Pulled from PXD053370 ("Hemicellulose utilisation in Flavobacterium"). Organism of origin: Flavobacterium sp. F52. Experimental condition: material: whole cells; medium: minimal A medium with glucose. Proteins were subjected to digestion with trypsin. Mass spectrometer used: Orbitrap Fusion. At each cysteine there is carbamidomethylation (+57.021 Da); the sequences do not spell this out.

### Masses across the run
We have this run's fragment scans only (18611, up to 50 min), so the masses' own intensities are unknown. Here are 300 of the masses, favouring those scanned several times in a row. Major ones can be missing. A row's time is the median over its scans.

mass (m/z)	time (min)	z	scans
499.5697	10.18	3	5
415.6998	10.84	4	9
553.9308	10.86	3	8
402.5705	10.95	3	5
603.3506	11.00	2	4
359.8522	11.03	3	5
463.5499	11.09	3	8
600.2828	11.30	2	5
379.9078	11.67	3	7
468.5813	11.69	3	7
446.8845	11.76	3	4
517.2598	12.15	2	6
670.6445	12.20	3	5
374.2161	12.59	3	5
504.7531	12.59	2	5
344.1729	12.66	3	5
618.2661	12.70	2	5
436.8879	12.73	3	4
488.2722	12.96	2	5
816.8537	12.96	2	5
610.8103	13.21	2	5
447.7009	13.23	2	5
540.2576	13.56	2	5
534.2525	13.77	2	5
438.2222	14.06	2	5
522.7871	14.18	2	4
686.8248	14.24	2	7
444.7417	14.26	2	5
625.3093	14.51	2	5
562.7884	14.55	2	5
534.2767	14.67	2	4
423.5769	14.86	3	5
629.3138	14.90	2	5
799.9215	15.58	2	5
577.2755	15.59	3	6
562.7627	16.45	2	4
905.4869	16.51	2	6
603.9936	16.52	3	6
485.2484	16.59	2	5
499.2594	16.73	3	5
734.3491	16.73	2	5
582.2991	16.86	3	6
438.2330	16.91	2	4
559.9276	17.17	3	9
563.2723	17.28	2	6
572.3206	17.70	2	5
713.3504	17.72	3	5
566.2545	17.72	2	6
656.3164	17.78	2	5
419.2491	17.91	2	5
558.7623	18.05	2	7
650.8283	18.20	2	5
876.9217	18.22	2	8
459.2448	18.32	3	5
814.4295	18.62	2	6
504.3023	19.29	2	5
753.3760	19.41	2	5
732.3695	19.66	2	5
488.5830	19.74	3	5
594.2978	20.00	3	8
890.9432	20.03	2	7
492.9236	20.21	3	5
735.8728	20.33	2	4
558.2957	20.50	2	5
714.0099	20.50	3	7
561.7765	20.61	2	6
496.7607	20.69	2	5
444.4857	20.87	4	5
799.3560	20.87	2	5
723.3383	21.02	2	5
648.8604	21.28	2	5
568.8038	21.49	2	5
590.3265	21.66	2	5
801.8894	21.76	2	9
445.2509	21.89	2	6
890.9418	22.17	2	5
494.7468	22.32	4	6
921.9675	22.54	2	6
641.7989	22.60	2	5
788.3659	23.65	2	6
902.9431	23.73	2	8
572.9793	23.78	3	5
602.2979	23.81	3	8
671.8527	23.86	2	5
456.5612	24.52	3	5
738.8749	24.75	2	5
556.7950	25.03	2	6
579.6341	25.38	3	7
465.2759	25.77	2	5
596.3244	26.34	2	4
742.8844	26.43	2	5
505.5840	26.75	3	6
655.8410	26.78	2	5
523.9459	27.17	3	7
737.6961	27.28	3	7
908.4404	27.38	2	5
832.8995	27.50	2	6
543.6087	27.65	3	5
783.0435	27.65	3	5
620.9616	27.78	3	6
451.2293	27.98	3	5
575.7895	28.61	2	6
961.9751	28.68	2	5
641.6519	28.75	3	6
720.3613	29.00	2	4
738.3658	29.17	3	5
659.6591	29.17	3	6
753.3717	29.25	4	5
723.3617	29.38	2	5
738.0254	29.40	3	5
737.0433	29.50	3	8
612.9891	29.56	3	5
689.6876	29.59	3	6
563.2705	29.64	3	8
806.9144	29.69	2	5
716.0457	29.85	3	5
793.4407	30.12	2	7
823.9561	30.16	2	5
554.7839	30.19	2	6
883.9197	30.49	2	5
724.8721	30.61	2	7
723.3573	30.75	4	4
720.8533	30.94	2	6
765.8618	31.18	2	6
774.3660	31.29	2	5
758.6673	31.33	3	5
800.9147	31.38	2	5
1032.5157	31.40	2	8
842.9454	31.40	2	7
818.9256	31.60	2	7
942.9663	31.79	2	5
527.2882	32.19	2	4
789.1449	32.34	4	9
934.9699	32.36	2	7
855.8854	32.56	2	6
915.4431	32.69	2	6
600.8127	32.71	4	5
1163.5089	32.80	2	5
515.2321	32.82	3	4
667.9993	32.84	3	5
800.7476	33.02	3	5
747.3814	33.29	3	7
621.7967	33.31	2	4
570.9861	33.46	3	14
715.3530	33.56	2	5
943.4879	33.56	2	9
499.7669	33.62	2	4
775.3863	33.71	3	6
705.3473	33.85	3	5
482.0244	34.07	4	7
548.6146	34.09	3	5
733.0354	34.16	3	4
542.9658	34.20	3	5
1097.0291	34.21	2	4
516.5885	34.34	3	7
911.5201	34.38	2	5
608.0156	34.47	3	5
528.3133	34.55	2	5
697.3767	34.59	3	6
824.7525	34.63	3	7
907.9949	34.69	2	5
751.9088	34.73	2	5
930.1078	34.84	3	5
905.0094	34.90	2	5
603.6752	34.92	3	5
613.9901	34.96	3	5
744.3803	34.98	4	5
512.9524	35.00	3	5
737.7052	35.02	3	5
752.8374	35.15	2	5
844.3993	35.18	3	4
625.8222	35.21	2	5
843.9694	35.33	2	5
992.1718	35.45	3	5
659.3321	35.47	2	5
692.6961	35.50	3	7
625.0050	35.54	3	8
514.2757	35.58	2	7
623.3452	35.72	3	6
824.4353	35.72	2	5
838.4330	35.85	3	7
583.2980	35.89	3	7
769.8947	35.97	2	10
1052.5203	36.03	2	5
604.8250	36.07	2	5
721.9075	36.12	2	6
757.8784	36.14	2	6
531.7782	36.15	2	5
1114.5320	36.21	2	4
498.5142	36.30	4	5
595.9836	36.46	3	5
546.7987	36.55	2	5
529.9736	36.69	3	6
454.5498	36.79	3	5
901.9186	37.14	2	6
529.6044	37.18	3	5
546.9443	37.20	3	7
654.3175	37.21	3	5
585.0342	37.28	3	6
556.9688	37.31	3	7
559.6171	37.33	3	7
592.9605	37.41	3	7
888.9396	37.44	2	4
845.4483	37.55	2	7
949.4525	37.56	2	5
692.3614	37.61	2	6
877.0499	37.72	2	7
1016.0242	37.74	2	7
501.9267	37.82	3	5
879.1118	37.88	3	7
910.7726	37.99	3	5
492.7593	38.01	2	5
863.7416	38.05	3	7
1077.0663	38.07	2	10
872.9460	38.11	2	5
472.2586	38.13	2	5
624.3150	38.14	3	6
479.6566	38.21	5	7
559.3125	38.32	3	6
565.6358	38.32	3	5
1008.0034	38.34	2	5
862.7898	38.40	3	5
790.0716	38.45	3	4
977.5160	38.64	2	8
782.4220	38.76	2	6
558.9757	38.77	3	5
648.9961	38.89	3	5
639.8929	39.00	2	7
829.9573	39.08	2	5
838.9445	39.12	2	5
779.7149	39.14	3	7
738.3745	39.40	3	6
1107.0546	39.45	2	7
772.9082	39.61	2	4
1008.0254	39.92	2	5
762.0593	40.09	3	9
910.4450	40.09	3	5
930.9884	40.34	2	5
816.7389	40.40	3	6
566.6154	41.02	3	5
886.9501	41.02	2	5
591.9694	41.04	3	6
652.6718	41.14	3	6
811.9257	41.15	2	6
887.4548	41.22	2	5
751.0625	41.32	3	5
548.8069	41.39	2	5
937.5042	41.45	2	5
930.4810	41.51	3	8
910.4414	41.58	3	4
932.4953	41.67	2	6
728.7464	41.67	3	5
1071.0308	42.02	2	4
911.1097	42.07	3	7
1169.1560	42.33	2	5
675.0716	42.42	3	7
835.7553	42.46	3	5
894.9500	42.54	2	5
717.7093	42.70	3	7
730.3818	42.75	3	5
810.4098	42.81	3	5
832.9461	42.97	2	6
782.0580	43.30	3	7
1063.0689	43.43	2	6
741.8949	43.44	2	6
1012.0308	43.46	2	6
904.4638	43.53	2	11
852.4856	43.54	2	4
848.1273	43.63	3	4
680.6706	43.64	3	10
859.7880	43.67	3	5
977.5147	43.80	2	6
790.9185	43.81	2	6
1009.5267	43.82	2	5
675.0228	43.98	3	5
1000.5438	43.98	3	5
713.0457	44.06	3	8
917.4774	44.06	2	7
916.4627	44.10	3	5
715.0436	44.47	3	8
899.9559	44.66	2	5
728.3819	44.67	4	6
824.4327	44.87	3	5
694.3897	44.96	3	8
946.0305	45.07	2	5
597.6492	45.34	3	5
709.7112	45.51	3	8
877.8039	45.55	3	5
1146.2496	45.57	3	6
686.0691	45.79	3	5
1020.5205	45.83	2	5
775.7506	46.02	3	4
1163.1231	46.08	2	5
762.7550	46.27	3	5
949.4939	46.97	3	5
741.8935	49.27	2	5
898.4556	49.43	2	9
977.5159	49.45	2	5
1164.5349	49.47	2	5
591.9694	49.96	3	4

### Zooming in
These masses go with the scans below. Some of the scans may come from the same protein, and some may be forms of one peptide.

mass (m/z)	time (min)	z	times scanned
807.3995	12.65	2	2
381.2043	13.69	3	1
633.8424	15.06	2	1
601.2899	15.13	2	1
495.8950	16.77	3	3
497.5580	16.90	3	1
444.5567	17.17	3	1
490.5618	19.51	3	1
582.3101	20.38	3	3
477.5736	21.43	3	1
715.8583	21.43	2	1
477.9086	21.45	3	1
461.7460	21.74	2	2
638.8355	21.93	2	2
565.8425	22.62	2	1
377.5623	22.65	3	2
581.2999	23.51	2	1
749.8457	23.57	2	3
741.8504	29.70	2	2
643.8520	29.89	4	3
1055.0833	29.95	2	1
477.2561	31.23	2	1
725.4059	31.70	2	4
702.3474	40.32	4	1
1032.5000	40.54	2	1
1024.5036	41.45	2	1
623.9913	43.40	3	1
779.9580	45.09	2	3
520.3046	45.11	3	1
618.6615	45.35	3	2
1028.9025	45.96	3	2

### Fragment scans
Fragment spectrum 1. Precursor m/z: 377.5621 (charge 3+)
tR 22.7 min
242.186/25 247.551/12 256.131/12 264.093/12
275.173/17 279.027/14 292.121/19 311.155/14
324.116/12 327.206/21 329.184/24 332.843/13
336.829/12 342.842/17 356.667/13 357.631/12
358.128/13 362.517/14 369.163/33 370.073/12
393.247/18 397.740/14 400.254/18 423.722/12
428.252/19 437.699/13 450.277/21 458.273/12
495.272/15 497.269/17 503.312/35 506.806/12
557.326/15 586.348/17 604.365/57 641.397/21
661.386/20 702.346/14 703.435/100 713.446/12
Peak identities: 329.184: b3 | 393.247: y7-NH3++ | 400.254: a4 | 428.252: b4 | 503.312: y4 | 506.806: y9-NH3++ | 586.348: y5-H2O | 604.365: y5 | 703.435: y6
Top hit: TLNVVTDLKK, probability 0.90

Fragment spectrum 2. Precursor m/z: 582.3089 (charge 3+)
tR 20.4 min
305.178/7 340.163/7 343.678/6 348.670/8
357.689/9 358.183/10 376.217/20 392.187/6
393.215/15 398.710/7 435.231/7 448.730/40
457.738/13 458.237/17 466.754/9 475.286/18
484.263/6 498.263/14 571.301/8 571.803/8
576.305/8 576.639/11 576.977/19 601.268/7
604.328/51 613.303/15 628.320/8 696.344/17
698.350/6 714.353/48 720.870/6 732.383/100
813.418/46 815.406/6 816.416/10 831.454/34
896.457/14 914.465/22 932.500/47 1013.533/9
Peak identities: 305.178: y3 | 348.670: b6-H2O++ | 357.689: y7-H2O++ | 358.183: y7-NH3++ | 376.217: y4 | 448.730: b8-H2O++ | 457.738: b8++ | 458.237: y9-NH3++ | 466.754: y9++ | 475.286: y5 | 498.263: b9-H2O++ | 571.301: b10++ | 571.803: b10++ M+1 | 576.305: prec-H2O+++ | 576.639: prec-NH3+++ | 576.977: prec-NH3+++ M+1 | 604.328: y6 | 613.303: b5 | 696.344: b6-H2O | 714.353: b6 | 720.870: b13++ | 732.383: y7 | 813.418: b7 | 816.416: y15++ | 831.454: y8 | 896.457: b8-H2O | 914.465: b8 | 932.500: y9 | 1013.533: b9
Top hit: INRNDTVTVQEVATGK, probability 0.99

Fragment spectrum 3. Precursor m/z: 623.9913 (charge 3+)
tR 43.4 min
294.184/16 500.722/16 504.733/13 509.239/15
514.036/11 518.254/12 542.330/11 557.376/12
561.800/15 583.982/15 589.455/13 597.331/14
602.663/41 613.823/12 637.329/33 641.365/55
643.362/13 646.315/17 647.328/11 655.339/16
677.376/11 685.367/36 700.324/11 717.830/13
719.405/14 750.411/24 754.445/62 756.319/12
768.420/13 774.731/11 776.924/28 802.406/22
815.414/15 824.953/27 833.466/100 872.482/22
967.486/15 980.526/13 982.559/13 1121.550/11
Peak identities: 294.184: y2 | 500.722: b9-NH3++ | 509.239: b9++ | 602.663: prec-CH4SO+++ | 641.365: y5 | 719.405: y12++ | 754.445: y6 | 768.420: y13-NH3++ | 776.924: y13++ | 824.953: y14-NH3++ | 833.466: y14++ | 982.559: y8
Top hit: GM[Oxidation]LDNVNKEVISFLFK, probability 0.90

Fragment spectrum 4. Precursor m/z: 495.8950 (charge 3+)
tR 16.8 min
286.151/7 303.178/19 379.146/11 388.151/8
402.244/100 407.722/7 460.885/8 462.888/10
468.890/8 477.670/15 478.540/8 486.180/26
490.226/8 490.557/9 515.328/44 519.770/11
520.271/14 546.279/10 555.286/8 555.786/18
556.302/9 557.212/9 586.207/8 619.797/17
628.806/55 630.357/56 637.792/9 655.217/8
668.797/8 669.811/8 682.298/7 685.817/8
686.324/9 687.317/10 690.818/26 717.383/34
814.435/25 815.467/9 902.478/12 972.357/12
Peak identities: 286.151: y2-NH3 | 303.178: y2 | 402.244: y3 | 407.722: y7++ | 477.670: b9-NH3++ | 486.180: b9++ | 490.226: prec-NH3+++ | 490.557: prec-NH3+++ M+1 | 515.328: y4 | 519.770: y9++ | 546.279: y10-H2O++ | 555.286: y10++ | 619.797: y11-H2O++ | 628.806: y11++ | 630.357: y5 | 655.217: b6-NH3 | 685.817: y12++ | 686.324: y12++ M+1 | 717.383: y6 | 814.435: y7
Top hit: DNM[Oxidation]AHSPSDLVQR, probability 0.99

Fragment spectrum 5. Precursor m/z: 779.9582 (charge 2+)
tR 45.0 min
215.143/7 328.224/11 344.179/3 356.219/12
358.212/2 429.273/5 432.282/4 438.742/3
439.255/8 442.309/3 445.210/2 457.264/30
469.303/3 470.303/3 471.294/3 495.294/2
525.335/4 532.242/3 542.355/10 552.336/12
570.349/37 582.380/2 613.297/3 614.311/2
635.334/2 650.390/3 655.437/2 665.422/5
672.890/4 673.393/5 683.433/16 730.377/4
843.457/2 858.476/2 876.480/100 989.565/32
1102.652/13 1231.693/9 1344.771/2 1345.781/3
Peak identities: 215.143: b2 | 328.224: b3 | 356.219: LLE internal | 429.273: a4 | 432.282: y4 | 438.742: y8++ | 439.255: b4-H2O | 445.210: PEAF internal | 457.264: b4 | 469.303: LLEI internal | 495.294: y9++ | 532.242: PEAFS internal | 542.355: a5 | 552.336: b5-H2O | 570.349: b5 | 650.390: y6 | 655.437: a6 | 665.422: b6-H2O | 672.890: y12++ | 673.393: y12++ M+1 | 683.433: b6 | 858.476: y8-H2O | 876.480: y8 | 989.565: y9 | 1102.652: y10 | 1231.693: y11 | 1344.771: y12 | 1345.781: y12 M+1
Top hit: TLLEILPEAFSVVK, probability 0.99

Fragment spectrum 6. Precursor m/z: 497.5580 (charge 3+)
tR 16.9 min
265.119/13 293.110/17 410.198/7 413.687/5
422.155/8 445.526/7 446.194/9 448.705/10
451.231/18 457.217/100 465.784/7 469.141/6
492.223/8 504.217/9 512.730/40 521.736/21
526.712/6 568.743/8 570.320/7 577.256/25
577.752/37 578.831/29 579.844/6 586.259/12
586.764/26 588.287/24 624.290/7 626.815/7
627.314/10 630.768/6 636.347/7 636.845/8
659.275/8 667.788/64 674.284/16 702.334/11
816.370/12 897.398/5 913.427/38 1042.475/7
Peak identities: 265.119: YE-CO internal | 293.110: YE internal | 422.155: YEE internal | 448.705: y7-NH3++ | 451.231: y3 | 457.217: y7++ | 512.730: y8-H2O++ | 521.736: y8++ | 577.256: y9-H2O++ | 577.752: y9-NH3++ | 586.259: y9++ | 588.287: y4 | 659.275: y10-NH3++ | 667.788: y10++ | 702.334: y5 | 816.370: y6 | 913.427: y7 | 1042.475: y8
Top hit: GVYEEPNNHFER, probability 0.99

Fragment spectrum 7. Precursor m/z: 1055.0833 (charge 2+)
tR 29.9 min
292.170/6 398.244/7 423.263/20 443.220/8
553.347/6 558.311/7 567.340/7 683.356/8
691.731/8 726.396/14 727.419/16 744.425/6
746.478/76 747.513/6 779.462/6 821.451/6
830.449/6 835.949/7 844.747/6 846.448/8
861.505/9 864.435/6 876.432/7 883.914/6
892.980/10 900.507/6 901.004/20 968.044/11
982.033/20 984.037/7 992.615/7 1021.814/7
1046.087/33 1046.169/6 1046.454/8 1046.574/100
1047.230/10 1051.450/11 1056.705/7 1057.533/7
Peak identities: 423.263: y3 | 443.220: b4 | 746.478: y6 | 846.448: b8-NH3 | 861.505: y7 | 900.507: b16++ | 982.033: b17++ | 1046.087: prec-H2O++ | 1046.574: prec-NH3++
Top hit: QSVQLAVHEQKDPLLIYK, probability 0.90

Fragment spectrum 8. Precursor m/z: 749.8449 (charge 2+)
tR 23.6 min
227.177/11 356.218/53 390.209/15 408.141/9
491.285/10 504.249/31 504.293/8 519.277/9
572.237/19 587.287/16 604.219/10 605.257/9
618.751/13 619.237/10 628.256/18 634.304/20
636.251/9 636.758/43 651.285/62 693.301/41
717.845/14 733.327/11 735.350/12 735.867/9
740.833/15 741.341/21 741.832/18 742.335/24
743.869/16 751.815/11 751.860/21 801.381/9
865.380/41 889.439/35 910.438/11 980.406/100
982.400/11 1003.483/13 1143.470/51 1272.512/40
Peak identities: 227.177: b2 | 356.218: b3 | 390.209: y3 | 408.141: EYD internal | 491.285: a4 | 504.249: y4 | 519.277: b4 | 572.237: y9++ | 587.287: y5-CH4SO | 634.304: b5 | 636.758: y10++ | 651.285: y5 | 693.301: y11++ | 717.845: prec-CH4SO++ | 733.327: y6-NH3 | 740.833: prec-H2O++ | 741.341: prec-H2O++ M+1 | 801.381: y7-CH4SO | 865.380: y7 | 980.406: y8 | 1143.470: y9 | 1272.512: y10
Top hit: LLEYDDVM[Oxidation]NSQR, probability 0.99

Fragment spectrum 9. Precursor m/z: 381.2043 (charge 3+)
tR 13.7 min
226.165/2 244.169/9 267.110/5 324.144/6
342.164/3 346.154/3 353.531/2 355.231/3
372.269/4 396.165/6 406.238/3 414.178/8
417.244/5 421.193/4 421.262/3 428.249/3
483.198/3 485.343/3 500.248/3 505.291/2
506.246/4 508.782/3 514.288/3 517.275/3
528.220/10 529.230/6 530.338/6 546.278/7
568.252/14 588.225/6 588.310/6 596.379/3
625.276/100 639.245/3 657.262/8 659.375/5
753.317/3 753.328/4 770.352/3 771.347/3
Peak identities: 244.169: y2 | 267.110: b2 | 355.231: y3-NH3 | 396.165: b3-H2O | 414.178: b3 | 485.343: y4 | 528.220: b4 | 596.379: y5-H2O | 639.245: b5-H2O | 657.262: b5 | 753.317: b6-NH3 | 770.352: b6
Top hit: HEFNELKPK, probability 0.99

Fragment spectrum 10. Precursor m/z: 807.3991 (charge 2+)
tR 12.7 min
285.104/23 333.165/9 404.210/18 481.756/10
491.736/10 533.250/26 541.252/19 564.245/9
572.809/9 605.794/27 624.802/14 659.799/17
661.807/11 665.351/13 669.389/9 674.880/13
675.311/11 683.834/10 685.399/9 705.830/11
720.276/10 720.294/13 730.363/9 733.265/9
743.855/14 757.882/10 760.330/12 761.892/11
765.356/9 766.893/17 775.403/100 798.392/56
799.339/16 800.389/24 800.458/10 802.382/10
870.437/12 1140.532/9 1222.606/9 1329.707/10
Peak identities: 285.104: b2 | 404.210: y4 | 491.736: b8++ | 533.250: y5 | 541.252: b4 | 605.794: b10++ | 661.807: b11-NH3++ | 665.351: y12++ | 705.830: b12++ | 798.392: prec-H2O++ | 1329.707: y12
Top hit: M[Oxidation]HKQEAQIVEEAGK, probability 0.90

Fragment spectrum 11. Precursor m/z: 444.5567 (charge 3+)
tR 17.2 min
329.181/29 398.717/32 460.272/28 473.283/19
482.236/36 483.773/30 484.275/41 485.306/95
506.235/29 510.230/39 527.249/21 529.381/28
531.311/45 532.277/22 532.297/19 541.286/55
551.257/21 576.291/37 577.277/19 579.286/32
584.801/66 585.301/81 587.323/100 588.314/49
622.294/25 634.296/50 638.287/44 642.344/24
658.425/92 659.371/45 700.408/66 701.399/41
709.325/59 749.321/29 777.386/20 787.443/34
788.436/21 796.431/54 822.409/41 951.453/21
Peak identities: 329.181: y3-H2O | 398.717: y7++ | 460.272: y4 | 483.773: y9++ | 531.311: y5 | 532.277: y10-H2O++ | 541.286: y10++ | 576.291: y11-NH3++ | 584.801: y11++ | 585.301: y11++ M+1 | 642.344: y6-NH3 | 659.371: y6 | 796.431: y7
Top hit: YSDGLHQAIEAK, probability 0.99
Apparently also in the isolation window: TSLNNALR, charge 2, m/z 444.75; its peaks: 473.283: y4 | 587.323: y5 | 700.408: y6 | 787.443: y7

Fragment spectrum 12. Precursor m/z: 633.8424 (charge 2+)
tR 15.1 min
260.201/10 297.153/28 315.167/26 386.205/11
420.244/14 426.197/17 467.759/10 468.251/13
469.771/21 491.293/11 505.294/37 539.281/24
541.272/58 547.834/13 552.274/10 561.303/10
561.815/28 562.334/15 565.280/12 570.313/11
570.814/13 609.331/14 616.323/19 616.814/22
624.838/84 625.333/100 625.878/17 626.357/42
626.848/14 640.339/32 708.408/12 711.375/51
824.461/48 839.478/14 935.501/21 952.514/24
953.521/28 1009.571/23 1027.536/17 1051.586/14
Peak identities: 297.153: b3-H2O | 315.167: b3 | 386.205: y3-H2O | 426.197: b4-NH3 | 467.759: y8-H2O++ | 468.251: y8-NH3++ | 539.281: b5-NH3 | 541.272: y4 | 552.274: b10-NH3++ | 561.303: y10-NH3++ | 609.331: b6-H2O | 624.838: prec-H2O++ | 625.333: prec-NH3++ | 640.339: y5 | 708.408: b7-H2O | 711.375: y6 | 824.461: y7 | 952.514: y8 | 953.521: y8 M+1 | 1051.586: y9
Top hit: QSVQLAVHEQK, probability 0.99

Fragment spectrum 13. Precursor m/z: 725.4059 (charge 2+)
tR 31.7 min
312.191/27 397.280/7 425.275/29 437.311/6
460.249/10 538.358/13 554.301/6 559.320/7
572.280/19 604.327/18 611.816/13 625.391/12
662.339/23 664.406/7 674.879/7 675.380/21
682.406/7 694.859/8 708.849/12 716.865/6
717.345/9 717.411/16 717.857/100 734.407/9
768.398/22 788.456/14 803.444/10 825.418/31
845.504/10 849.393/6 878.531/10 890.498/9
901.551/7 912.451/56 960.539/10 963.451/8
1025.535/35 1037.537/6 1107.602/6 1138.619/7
Peak identities: 312.191: b3 | 397.280: a4 | 425.275: b4 | 437.311: PLII internal | 538.358: b5 | 572.280: y5 | 625.391: b6 | 664.406: b7-H2O | 674.879: y13++ | 682.406: b7 | 768.398: y7 | 825.418: y8 | 878.531: b9 | 912.451: y9 | 1025.535: y10 | 1138.619: y11
Top hit: TPLIISGPVPQGDR, probability 0.99

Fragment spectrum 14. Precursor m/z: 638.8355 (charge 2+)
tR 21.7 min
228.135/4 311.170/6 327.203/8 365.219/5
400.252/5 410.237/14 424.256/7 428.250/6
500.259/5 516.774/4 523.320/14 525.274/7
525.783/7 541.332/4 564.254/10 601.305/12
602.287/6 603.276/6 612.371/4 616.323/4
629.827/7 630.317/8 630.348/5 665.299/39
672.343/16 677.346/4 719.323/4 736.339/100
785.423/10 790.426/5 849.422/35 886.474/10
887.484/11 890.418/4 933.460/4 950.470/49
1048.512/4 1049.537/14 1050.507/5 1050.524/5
Peak identities: 228.135: b3 | 327.203: b4 | 400.252: a5 | 410.237: b5-H2O | 428.250: b5 | 500.259: y5-CH4SO | 523.320: b6-H2O | 525.274: y10++ | 541.332: b6 | 564.254: y5 | 601.305: y6-CH4SO | 612.371: b7 | 629.827: prec-H2O++ | 630.317: prec-NH3++ | 665.299: y6 | 672.343: y7-CH4SO | 736.339: y7 | 785.423: y8-CH4SO | 849.422: y8 | 886.474: y9-CH4SO | 887.484: y9-CH4SO M+1 | 950.470: y9 | 1049.537: y10
Top hit: AGVVTIATNM[Oxidation]AGR, probability 0.99

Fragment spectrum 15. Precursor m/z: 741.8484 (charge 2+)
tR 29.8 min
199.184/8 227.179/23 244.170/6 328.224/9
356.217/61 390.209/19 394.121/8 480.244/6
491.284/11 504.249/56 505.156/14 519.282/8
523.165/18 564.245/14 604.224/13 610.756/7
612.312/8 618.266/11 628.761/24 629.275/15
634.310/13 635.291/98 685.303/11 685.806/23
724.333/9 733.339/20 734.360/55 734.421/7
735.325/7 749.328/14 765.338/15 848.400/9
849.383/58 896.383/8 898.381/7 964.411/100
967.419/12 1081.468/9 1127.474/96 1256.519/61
Relative to scan 8, this peptide measures about 15.99 Da lighter. Recurring here: that scan's b3, b4, b5, y3 and y4. Moved by the same mass, divided by the ion's charge: that scan's y5 to 635.291, y7 to 849.383, y8 to 964.411, y9 to 1127.474, y9++ to 564.245.
Peak identities: 328.224: a3 | 356.217: b3 | 390.209: y3 | 394.121: YDD internal | 491.284: a4 | 504.249: y4 | 519.282: b4 | 523.165: EYDD internal | 564.245: y9++ | 618.266: y5-NH3 | 628.761: y10++ | 634.310: b5 | 635.291: y5 | 685.303: y11++ | 733.339: prec-NH3++ | 734.360: y6 | 749.328: b6 | 848.400: b7 | 849.383: y7 | 964.411: y8 | 1127.474: y9 | 1256.519: y10
Top hit: LLEYDDVMNSQR, probability 0.99

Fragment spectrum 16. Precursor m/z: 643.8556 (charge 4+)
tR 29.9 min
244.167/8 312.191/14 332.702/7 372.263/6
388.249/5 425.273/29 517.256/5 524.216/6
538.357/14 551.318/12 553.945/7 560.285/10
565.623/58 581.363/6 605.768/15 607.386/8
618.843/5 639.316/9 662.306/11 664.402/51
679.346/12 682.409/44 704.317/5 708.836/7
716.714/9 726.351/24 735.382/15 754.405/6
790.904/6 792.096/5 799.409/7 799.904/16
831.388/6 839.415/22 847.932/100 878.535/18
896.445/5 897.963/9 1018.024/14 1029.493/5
Against scan 13, the neutral mass is about 1122.60 Da heavier. The peaks in common include scan 13's b3, b4, b5, b7 and b9.
Peak identities: 244.167: y2 | 312.191: b3 | 372.263: y3 | 425.273: b4 | 538.357: b5 | 565.623: y14+++ | 581.363: PLIISG internal | 607.386: b6-H2O | 664.402: b7-H2O | 682.409: b7 | 716.714: y19+++ | 735.382: y12++ | 754.405: y20+++ | 790.904: y13-NH3++ | 792.096: y21+++ | 799.409: y13++ | 839.415: y14-NH3++ | 847.932: y14++ | 878.535: b9 | 1018.024: y18++
Top hit: TPLIISGPVPQGDRHEFNELKPK, probability 0.90

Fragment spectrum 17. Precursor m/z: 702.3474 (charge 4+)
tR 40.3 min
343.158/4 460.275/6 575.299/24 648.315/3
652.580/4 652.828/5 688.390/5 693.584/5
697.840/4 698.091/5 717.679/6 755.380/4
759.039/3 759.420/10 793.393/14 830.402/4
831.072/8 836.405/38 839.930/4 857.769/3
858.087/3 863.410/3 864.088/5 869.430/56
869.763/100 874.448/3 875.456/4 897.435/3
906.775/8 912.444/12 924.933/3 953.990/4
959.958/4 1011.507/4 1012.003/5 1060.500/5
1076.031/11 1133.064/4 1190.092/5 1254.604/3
Peak identities: 343.158: VEN internal | 460.275: y4 | 575.299: y5 | 688.390: y6 | 697.840: y12++ | 698.091: prec-NH3++++ | 717.679: y18+++ | 755.380: y19+++ | 759.420: y7 | 793.393: y20+++ | 836.405: y21+++ | 839.930: y14++ | 869.430: y22+++ | 869.763: y22+++ M+1 | 874.448: y8 | 897.435: y15++ | 912.444: y23+++ | 953.990: y16++ | 1011.507: y17++ | 1012.003: y17++ M+1 | 1076.031: y18++
Top hit: AEVENIEDIDKREDIYDAIDALEK, probability 0.99

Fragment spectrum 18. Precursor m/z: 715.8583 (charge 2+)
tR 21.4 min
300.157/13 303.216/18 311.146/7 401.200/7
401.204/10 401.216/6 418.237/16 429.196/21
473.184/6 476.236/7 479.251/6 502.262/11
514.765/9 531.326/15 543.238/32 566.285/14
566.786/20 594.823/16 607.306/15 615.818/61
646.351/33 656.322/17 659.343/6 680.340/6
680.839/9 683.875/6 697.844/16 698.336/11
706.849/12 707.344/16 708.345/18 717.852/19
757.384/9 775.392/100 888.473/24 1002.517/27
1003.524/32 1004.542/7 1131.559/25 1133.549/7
Peak identities: 300.157: b3 | 303.216: y2 | 401.204: a4 | 401.216: y3-NH3 | 418.237: y3 | 429.196: b4 | 473.184: EDID internal | 531.326: y4 | 543.238: b5 | 566.285: y9++ | 566.786: y9++ M+1 | 607.306: y10-NH3++ | 615.818: y10++ | 646.351: y5 | 656.322: b6 | 680.340: y11++ | 680.839: y11++ M+1 | 706.849: prec-H2O++ | 707.344: prec-NH3++ | 757.384: y6-H2O | 775.392: y6 | 888.473: y7 | 1002.517: y8 | 1003.524: y8 M+1 | 1131.559: y9
Top hit: AEVENIEDIDKR, probability 0.99

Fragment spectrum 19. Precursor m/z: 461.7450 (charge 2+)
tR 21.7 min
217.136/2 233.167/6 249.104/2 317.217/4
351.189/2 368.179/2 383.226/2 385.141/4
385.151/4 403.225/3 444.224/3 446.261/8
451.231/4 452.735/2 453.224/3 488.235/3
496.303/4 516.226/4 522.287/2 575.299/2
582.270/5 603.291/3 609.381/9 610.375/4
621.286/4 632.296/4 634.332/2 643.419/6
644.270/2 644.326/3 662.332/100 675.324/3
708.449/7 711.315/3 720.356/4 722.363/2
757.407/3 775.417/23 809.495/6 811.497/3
Peak identities: 233.167: a2 | 317.217: y3 | 446.261: y4 | 452.735: prec-H2O++ | 575.299: y5 | 644.326: y6-H2O | 662.332: y6 | 757.407: y7-H2O | 775.417: y7
Top hit: FLSEEGIK, probability 0.99

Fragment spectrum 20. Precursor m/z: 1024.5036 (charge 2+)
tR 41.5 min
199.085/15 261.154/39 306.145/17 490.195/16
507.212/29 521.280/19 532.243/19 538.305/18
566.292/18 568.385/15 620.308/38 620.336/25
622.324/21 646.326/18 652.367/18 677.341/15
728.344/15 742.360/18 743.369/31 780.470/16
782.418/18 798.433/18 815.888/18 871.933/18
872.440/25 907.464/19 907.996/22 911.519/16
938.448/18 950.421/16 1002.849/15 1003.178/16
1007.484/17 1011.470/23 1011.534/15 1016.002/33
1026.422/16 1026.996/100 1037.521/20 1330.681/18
Peak identities: 261.154: y2 | 306.145: b3 | 490.195: y4-NH3 | 507.212: y4 | 566.292: b5 | 620.308: y5 | 677.341: y11++ | 871.933: y14++ | 872.440: y14++ M+1 | 907.464: y15++ | 938.448: b8 | 1011.470: y8 | 1016.002: prec-NH3++ | 1037.521: b9
Top hit: AYALFEKDVEYVIMDNK, probability 0.99

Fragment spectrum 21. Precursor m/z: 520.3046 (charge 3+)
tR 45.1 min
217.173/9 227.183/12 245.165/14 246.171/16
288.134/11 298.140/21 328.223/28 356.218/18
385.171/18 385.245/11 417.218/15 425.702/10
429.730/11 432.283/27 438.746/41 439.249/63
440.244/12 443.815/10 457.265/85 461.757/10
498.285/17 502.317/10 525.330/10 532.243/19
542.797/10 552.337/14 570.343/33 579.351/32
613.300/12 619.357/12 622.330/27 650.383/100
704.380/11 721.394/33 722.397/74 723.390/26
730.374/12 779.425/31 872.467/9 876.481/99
Same neutral mass as scan 5, in a different charge state and at about the same time. Recurring here: scan 5's b3, b4, b5, y4, y6, y8 and y8++.
Peak identities: 298.140: PEA internal | 328.223: b3 | 356.218: LLE internal | 432.283: y4 | 438.746: y8++ | 439.249: b4-H2O | 457.265: b4 | 532.243: PEAFS internal | 552.337: b5-H2O | 570.343: b5 | 579.351: y5 | 650.383: y6 | 779.425: y7 | 876.481: y8
Top hit: TLLEILPEAFSVVK, probability 0.99

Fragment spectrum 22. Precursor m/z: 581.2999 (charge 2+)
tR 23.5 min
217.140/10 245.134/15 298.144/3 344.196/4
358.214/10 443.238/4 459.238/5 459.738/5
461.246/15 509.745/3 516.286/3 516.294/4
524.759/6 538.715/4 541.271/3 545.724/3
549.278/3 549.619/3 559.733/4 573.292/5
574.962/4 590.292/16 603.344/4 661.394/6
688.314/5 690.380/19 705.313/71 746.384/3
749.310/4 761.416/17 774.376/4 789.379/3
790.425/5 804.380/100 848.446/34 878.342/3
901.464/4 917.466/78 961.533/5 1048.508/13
Peak identities: 217.140: a2 | 245.134: b2 | 358.214: b3 | 443.238: y4-H2O | 459.238: y8++ | 459.738: y8++ M+1 | 461.246: y4 | 524.759: y9++ | 590.292: y5 | 705.313: y6 | 804.380: y7 | 917.466: y8 | 1048.508: y9
Top hit: IMIVDEQTGR, probability 0.99

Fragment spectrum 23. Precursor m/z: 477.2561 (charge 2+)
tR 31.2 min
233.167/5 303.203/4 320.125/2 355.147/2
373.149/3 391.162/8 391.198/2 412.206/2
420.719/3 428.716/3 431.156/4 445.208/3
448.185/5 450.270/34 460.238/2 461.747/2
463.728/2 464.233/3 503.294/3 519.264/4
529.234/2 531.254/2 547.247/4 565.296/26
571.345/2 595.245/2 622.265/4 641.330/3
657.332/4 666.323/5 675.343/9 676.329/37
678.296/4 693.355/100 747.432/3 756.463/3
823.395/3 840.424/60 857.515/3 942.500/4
Peak identities: 233.167: a2 | 303.203: y3 | 320.125: DFG internal | 391.162: FQD internal | 412.206: y7-NH3++ | 420.719: y7++ | 448.185: QDFG internal | 450.270: y4 | 565.296: y5 | 675.343: y6-H2O | 676.329: y6-NH3 | 693.355: y6 | 823.395: y7-NH3 | 840.424: y7
Top hit: LFQDFGVK, probability 0.99

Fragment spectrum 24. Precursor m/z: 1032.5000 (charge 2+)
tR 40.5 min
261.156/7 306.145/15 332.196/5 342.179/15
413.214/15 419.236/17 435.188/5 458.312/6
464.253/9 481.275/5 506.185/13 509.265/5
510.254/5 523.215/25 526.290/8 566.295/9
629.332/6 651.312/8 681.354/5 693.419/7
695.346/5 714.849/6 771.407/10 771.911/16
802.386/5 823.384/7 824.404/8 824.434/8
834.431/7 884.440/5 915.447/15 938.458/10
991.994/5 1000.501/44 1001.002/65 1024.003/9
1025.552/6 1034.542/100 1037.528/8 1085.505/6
Compared with scan 20, the neutral mass is about 15.99 Da heavier. Shared peaks include that scan's b3, b5, b8, b9 and y2. Moved by the same mass, divided by the ion's charge: scan 20's y4 to 523.215, y15++ to 915.447.
Peak identities: 261.156: y2 | 306.145: b3 | 332.196: ALF internal | 419.236: b4 | 506.185: y4-NH3 | 510.254: b9-H2O++ | 523.215: y4 | 566.295: b5 | 695.346: b6 | 714.849: b12++ | 771.407: b13++ | 771.911: b13++ M+1 | 823.384: y13++ | 834.431: y7-CH4SO | 915.447: y15++ | 938.458: b8 | 1000.501: prec-CH4SO++ | 1001.002: prec-CH4SO++ M+1 | 1024.003: prec-NH3++ | 1037.528: b9
Top hit: AYALFEKDVEYVIM[Oxidation]DNK, probability 0.99

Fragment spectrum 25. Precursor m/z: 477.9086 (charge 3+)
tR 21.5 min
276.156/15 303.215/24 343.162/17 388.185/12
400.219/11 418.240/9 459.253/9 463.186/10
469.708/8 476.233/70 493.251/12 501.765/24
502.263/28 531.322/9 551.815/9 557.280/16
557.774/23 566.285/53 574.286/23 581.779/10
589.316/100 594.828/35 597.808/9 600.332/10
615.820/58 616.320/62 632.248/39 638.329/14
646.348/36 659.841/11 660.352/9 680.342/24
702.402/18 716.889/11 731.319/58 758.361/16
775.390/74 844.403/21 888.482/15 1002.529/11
Peak identities: 303.215: y2 | 343.162: VEN internal | 418.240: y3 | 493.251: y8-NH3++ | 501.765: y8++ | 502.263: y8++ M+1 | 531.322: y4 | 557.280: y9-H2O++ | 557.774: y9-NH3++ | 566.285: y9++ | 615.820: y10++ | 616.320: y10++ M+1 | 646.348: y5 | 680.342: y11++ | 758.361: y6-NH3 | 775.390: y6 | 888.482: y7 | 1002.529: y8
Top hit: AEVENIEDIDKR as its M+1 isotope, probability 0.99

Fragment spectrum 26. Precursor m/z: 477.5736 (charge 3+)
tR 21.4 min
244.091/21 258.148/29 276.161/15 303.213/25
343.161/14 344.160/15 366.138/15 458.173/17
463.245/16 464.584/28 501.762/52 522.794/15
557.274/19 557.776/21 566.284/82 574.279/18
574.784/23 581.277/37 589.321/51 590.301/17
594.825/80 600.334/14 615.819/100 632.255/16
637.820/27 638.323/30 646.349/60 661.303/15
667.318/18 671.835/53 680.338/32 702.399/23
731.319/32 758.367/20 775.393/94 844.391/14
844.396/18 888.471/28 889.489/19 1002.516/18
Same neutral mass as scan 18, in a different charge state and at about the same time. Recurring here: scan 18's y2, y5, y6, y7, y8, y9++, y10++ and y11++.
Peak identities: 244.091: EN internal | 303.213: y2 | 343.161: VEN internal | 501.762: y8++ | 557.274: y9-H2O++ | 557.776: y9-NH3++ | 566.284: y9++ | 615.819: y10++ | 646.349: y5 | 680.338: y11++ | 758.367: y6-NH3 | 775.393: y6 | 888.471: y7 | 1002.516: y8
Top hit: AEVENIEDIDKR, probability 0.99

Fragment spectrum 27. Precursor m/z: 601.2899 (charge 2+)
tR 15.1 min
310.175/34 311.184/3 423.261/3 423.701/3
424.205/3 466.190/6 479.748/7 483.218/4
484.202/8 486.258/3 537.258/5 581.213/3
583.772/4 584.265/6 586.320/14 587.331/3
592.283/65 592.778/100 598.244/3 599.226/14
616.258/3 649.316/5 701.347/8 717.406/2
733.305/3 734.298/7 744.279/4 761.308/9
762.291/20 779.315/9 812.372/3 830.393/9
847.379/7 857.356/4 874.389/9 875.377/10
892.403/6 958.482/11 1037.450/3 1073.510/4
Peak identities: 310.175: y2 | 423.261: y3 | 479.748: y7++ | 483.218: b4-H2O | 484.202: b4-NH3 | 537.258: y8++ | 586.320: y4 | 592.283: prec-H2O++ | 592.778: prec-NH3++ | 598.244: b5-H2O | 599.226: b5-NH3 | 616.258: b5 | 701.347: y5 | 761.308: b6-H2O | 762.291: b6-NH3 | 779.315: b6 | 812.372: y6-H2O | 830.393: y6 | 874.389: b7-H2O | 875.377: b7-NH3 | 892.403: b7 | 958.482: y7 | 1037.450: b8-H2O | 1073.510: y8
Top hit: QDKEDYIYK, probability 0.99

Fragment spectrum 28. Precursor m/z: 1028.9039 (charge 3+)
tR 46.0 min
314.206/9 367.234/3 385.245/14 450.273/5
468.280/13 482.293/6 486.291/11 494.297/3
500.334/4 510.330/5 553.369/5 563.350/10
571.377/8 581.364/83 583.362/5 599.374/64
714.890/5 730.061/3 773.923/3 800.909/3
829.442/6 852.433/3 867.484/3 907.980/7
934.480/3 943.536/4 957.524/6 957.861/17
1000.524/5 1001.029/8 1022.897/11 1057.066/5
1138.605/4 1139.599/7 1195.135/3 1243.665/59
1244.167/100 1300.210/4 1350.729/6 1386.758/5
Peak identities: 314.206: b3 | 367.234: b4-H2O | 385.245: b4 | 468.280: b5-H2O | 486.291: b5 | 494.297: y4 | 571.377: a6 | 581.364: b6-H2O | 599.374: b6 | 714.890: y13++ | 800.909: y15++ | 907.980: y17++ | 957.524: y27+++ | 957.861: y27+++ M+1 | 1000.524: y19++ | 1001.029: y19++ M+1 | 1022.897: prec-H2O+++ | 1057.066: y20++ | 1138.605: y21++ | 1195.135: y22++ | 1243.665: y23++ | 1244.167: y23++ M+1 | 1300.210: y24++ | 1350.729: y25++
Top hit: TLVATLPLYLNALTGN[Deamidated]GVHLVTVNDYLAK, probability 0.80

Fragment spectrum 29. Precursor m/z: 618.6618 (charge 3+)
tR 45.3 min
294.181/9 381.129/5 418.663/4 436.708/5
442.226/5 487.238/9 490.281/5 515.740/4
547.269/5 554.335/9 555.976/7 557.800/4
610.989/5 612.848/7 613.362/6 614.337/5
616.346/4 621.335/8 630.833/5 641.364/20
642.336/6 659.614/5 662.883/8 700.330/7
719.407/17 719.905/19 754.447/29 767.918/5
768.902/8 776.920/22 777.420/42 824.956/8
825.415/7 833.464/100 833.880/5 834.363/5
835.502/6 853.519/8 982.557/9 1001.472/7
Compared with scan 3, this peptide measures about 15.99 Da lighter. Recurring here: that scan's y2, y5, y6, y8, y12++, y13++ and y14++.
Peak identities: 294.181: y2 | 442.226: LDNV internal | 554.335: y4 | 555.976: y14+++ | 612.848: y10++ | 641.364: y5 | 719.407: y12++ | 719.905: y12++ M+1 | 754.447: y6 | 767.918: y13-H2O++ | 776.920: y13++ | 824.956: y14-NH3++ | 833.464: y14++ | 835.502: y7-H2O | 853.519: y7 | 982.557: y8 | 1001.472: b9
Top hit: GMLDNVNKEVISFLFK, probability 0.99

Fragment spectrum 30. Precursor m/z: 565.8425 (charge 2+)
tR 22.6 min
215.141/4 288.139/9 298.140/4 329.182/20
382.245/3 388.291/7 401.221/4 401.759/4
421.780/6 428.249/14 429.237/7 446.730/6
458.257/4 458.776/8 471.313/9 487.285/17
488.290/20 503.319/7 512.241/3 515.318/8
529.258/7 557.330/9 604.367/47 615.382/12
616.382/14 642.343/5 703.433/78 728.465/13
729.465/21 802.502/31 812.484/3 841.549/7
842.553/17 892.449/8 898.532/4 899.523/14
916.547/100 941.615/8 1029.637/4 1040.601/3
The same neutral mass as scan 1, at another charge and at about the same time. Shared peaks include scan 1's b3, b4, y4, y5 and y6.
Peak identities: 215.141: b2 | 329.182: b3 | 388.291: y3 | 401.759: y7++ | 428.249: b4 | 429.237: VTDL internal | 458.257: TDLK internal | 458.776: y8++ | 503.319: y4 | 515.318: y9++ | 557.330: prec-NH3++ | 604.367: y5 | 703.433: y6 | 802.502: y7 | 898.532: y8-H2O | 899.523: y8-NH3 | 916.547: y8 | 1029.637: y9
Top hit: TLNVVTDLKK, probability 0.99

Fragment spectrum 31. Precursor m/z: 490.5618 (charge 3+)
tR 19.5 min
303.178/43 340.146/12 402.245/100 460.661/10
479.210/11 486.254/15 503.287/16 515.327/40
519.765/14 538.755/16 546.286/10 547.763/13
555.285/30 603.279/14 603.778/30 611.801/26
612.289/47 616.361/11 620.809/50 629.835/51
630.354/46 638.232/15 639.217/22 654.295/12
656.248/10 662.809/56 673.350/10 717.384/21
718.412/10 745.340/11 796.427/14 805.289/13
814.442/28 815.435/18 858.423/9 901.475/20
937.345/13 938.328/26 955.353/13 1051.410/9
Compared with scan 4, this peptide measures about 16.00 Da lighter. Shared peaks include scan 4's y2, y3, y4, y5, y6, y7, y9++ and y10++. Shifted by that mass, divided by the ion's charge: scan 4's y11++ to 620.809.
Peak identities: 303.178: y2 | 402.245: y3 | 515.327: y4 | 519.765: y9++ | 546.286: y10-H2O++ | 555.285: y10++ | 611.801: y11-H2O++ | 612.289: y11-NH3++ | 620.809: y11++ | 630.354: y5 | 638.232: b6-H2O | 639.217: b6-NH3 | 656.248: b6 | 717.384: y6 | 796.427: y7-H2O | 814.442: y7 | 901.475: y8 | 937.345: b9-H2O | 938.328: b9-NH3 | 955.353: b9 | 1051.410: b10-NH3
Top hit: DNMAHSPSDLVQR, probability 0.99

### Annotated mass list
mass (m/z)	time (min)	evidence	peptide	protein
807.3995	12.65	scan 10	M[Oxidation]HKQEAQIVEEAGK	secA
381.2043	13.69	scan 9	HEFNELKPK	secA
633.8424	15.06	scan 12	QSVQLAVHEQK	secA
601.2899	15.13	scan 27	QDKEDYIYK	secA
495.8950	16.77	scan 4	DNM[Oxidation]AHSPSDLVQR	secA
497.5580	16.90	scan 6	GVYEEPNNHFER	secA
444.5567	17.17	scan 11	YSDGLHQAIEAK	secA
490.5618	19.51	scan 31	DNMAHSPSDLVQR	secA
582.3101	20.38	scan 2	INRNDTVTVQEVATGK	secA
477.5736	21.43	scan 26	AEVENIEDIDKR	secA
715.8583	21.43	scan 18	AEVENIEDIDKR	secA
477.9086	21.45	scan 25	AEVENIEDIDKR as its M+1 isotope	secA
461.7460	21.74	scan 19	FLSEEGIK	secA
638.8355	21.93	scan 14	AGVVTIATNM[Oxidation]AGR	secA
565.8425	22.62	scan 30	TLNVVTDLKK	secA
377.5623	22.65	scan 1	TLNVVTDLKK	secA
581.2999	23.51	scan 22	IMIVDEQTGR	secA
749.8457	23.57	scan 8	LLEYDDVM[Oxidation]NSQR	secA
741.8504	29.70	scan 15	LLEYDDVMNSQR	secA
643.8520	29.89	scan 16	TPLIISGPVPQGDRHEFNELKPK	secA
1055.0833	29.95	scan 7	QSVQLAVHEQKDPLLIYK	secA
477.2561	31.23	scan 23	LFQDFGVK	secA
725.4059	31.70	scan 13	TPLIISGPVPQGDR	secA
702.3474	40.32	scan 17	AEVENIEDIDKREDIYDAIDALEK	secA
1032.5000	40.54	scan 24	AYALFEKDVEYVIM[Oxidation]DNK	secA
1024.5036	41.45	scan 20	AYALFEKDVEYVIMDNK	secA
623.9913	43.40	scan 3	GM[Oxidation]LDNVNKEVISFLFK	secA
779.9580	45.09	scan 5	TLLEILPEAFSVVK	a variant or close relative of secA
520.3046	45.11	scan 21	TLLEILPEAFSVVK	a variant or close relative of secA
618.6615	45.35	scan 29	GMLDNVNKEVISFLFK	secA
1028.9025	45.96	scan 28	TLVATLPLYLNALTGN[Deamidated]GVHLVTVNDYLAK (uncertain)	secA, if the peptide is right

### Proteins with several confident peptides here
- Scans 1, 2, 3, 4, 5, 6, 7, 8, 9, 10, 11, 12, 13, 14, 15, 16, 17, 18, 19, 20, 21, 22, 23, 24, 25, 26, 27, 29, 30 and 31: 22 peptides of Protein translocase subunit SecA (secA, A0AAC9GIV4, Flavobacterium anhuiense) or of its close relatives. Scan 28 may belong here too.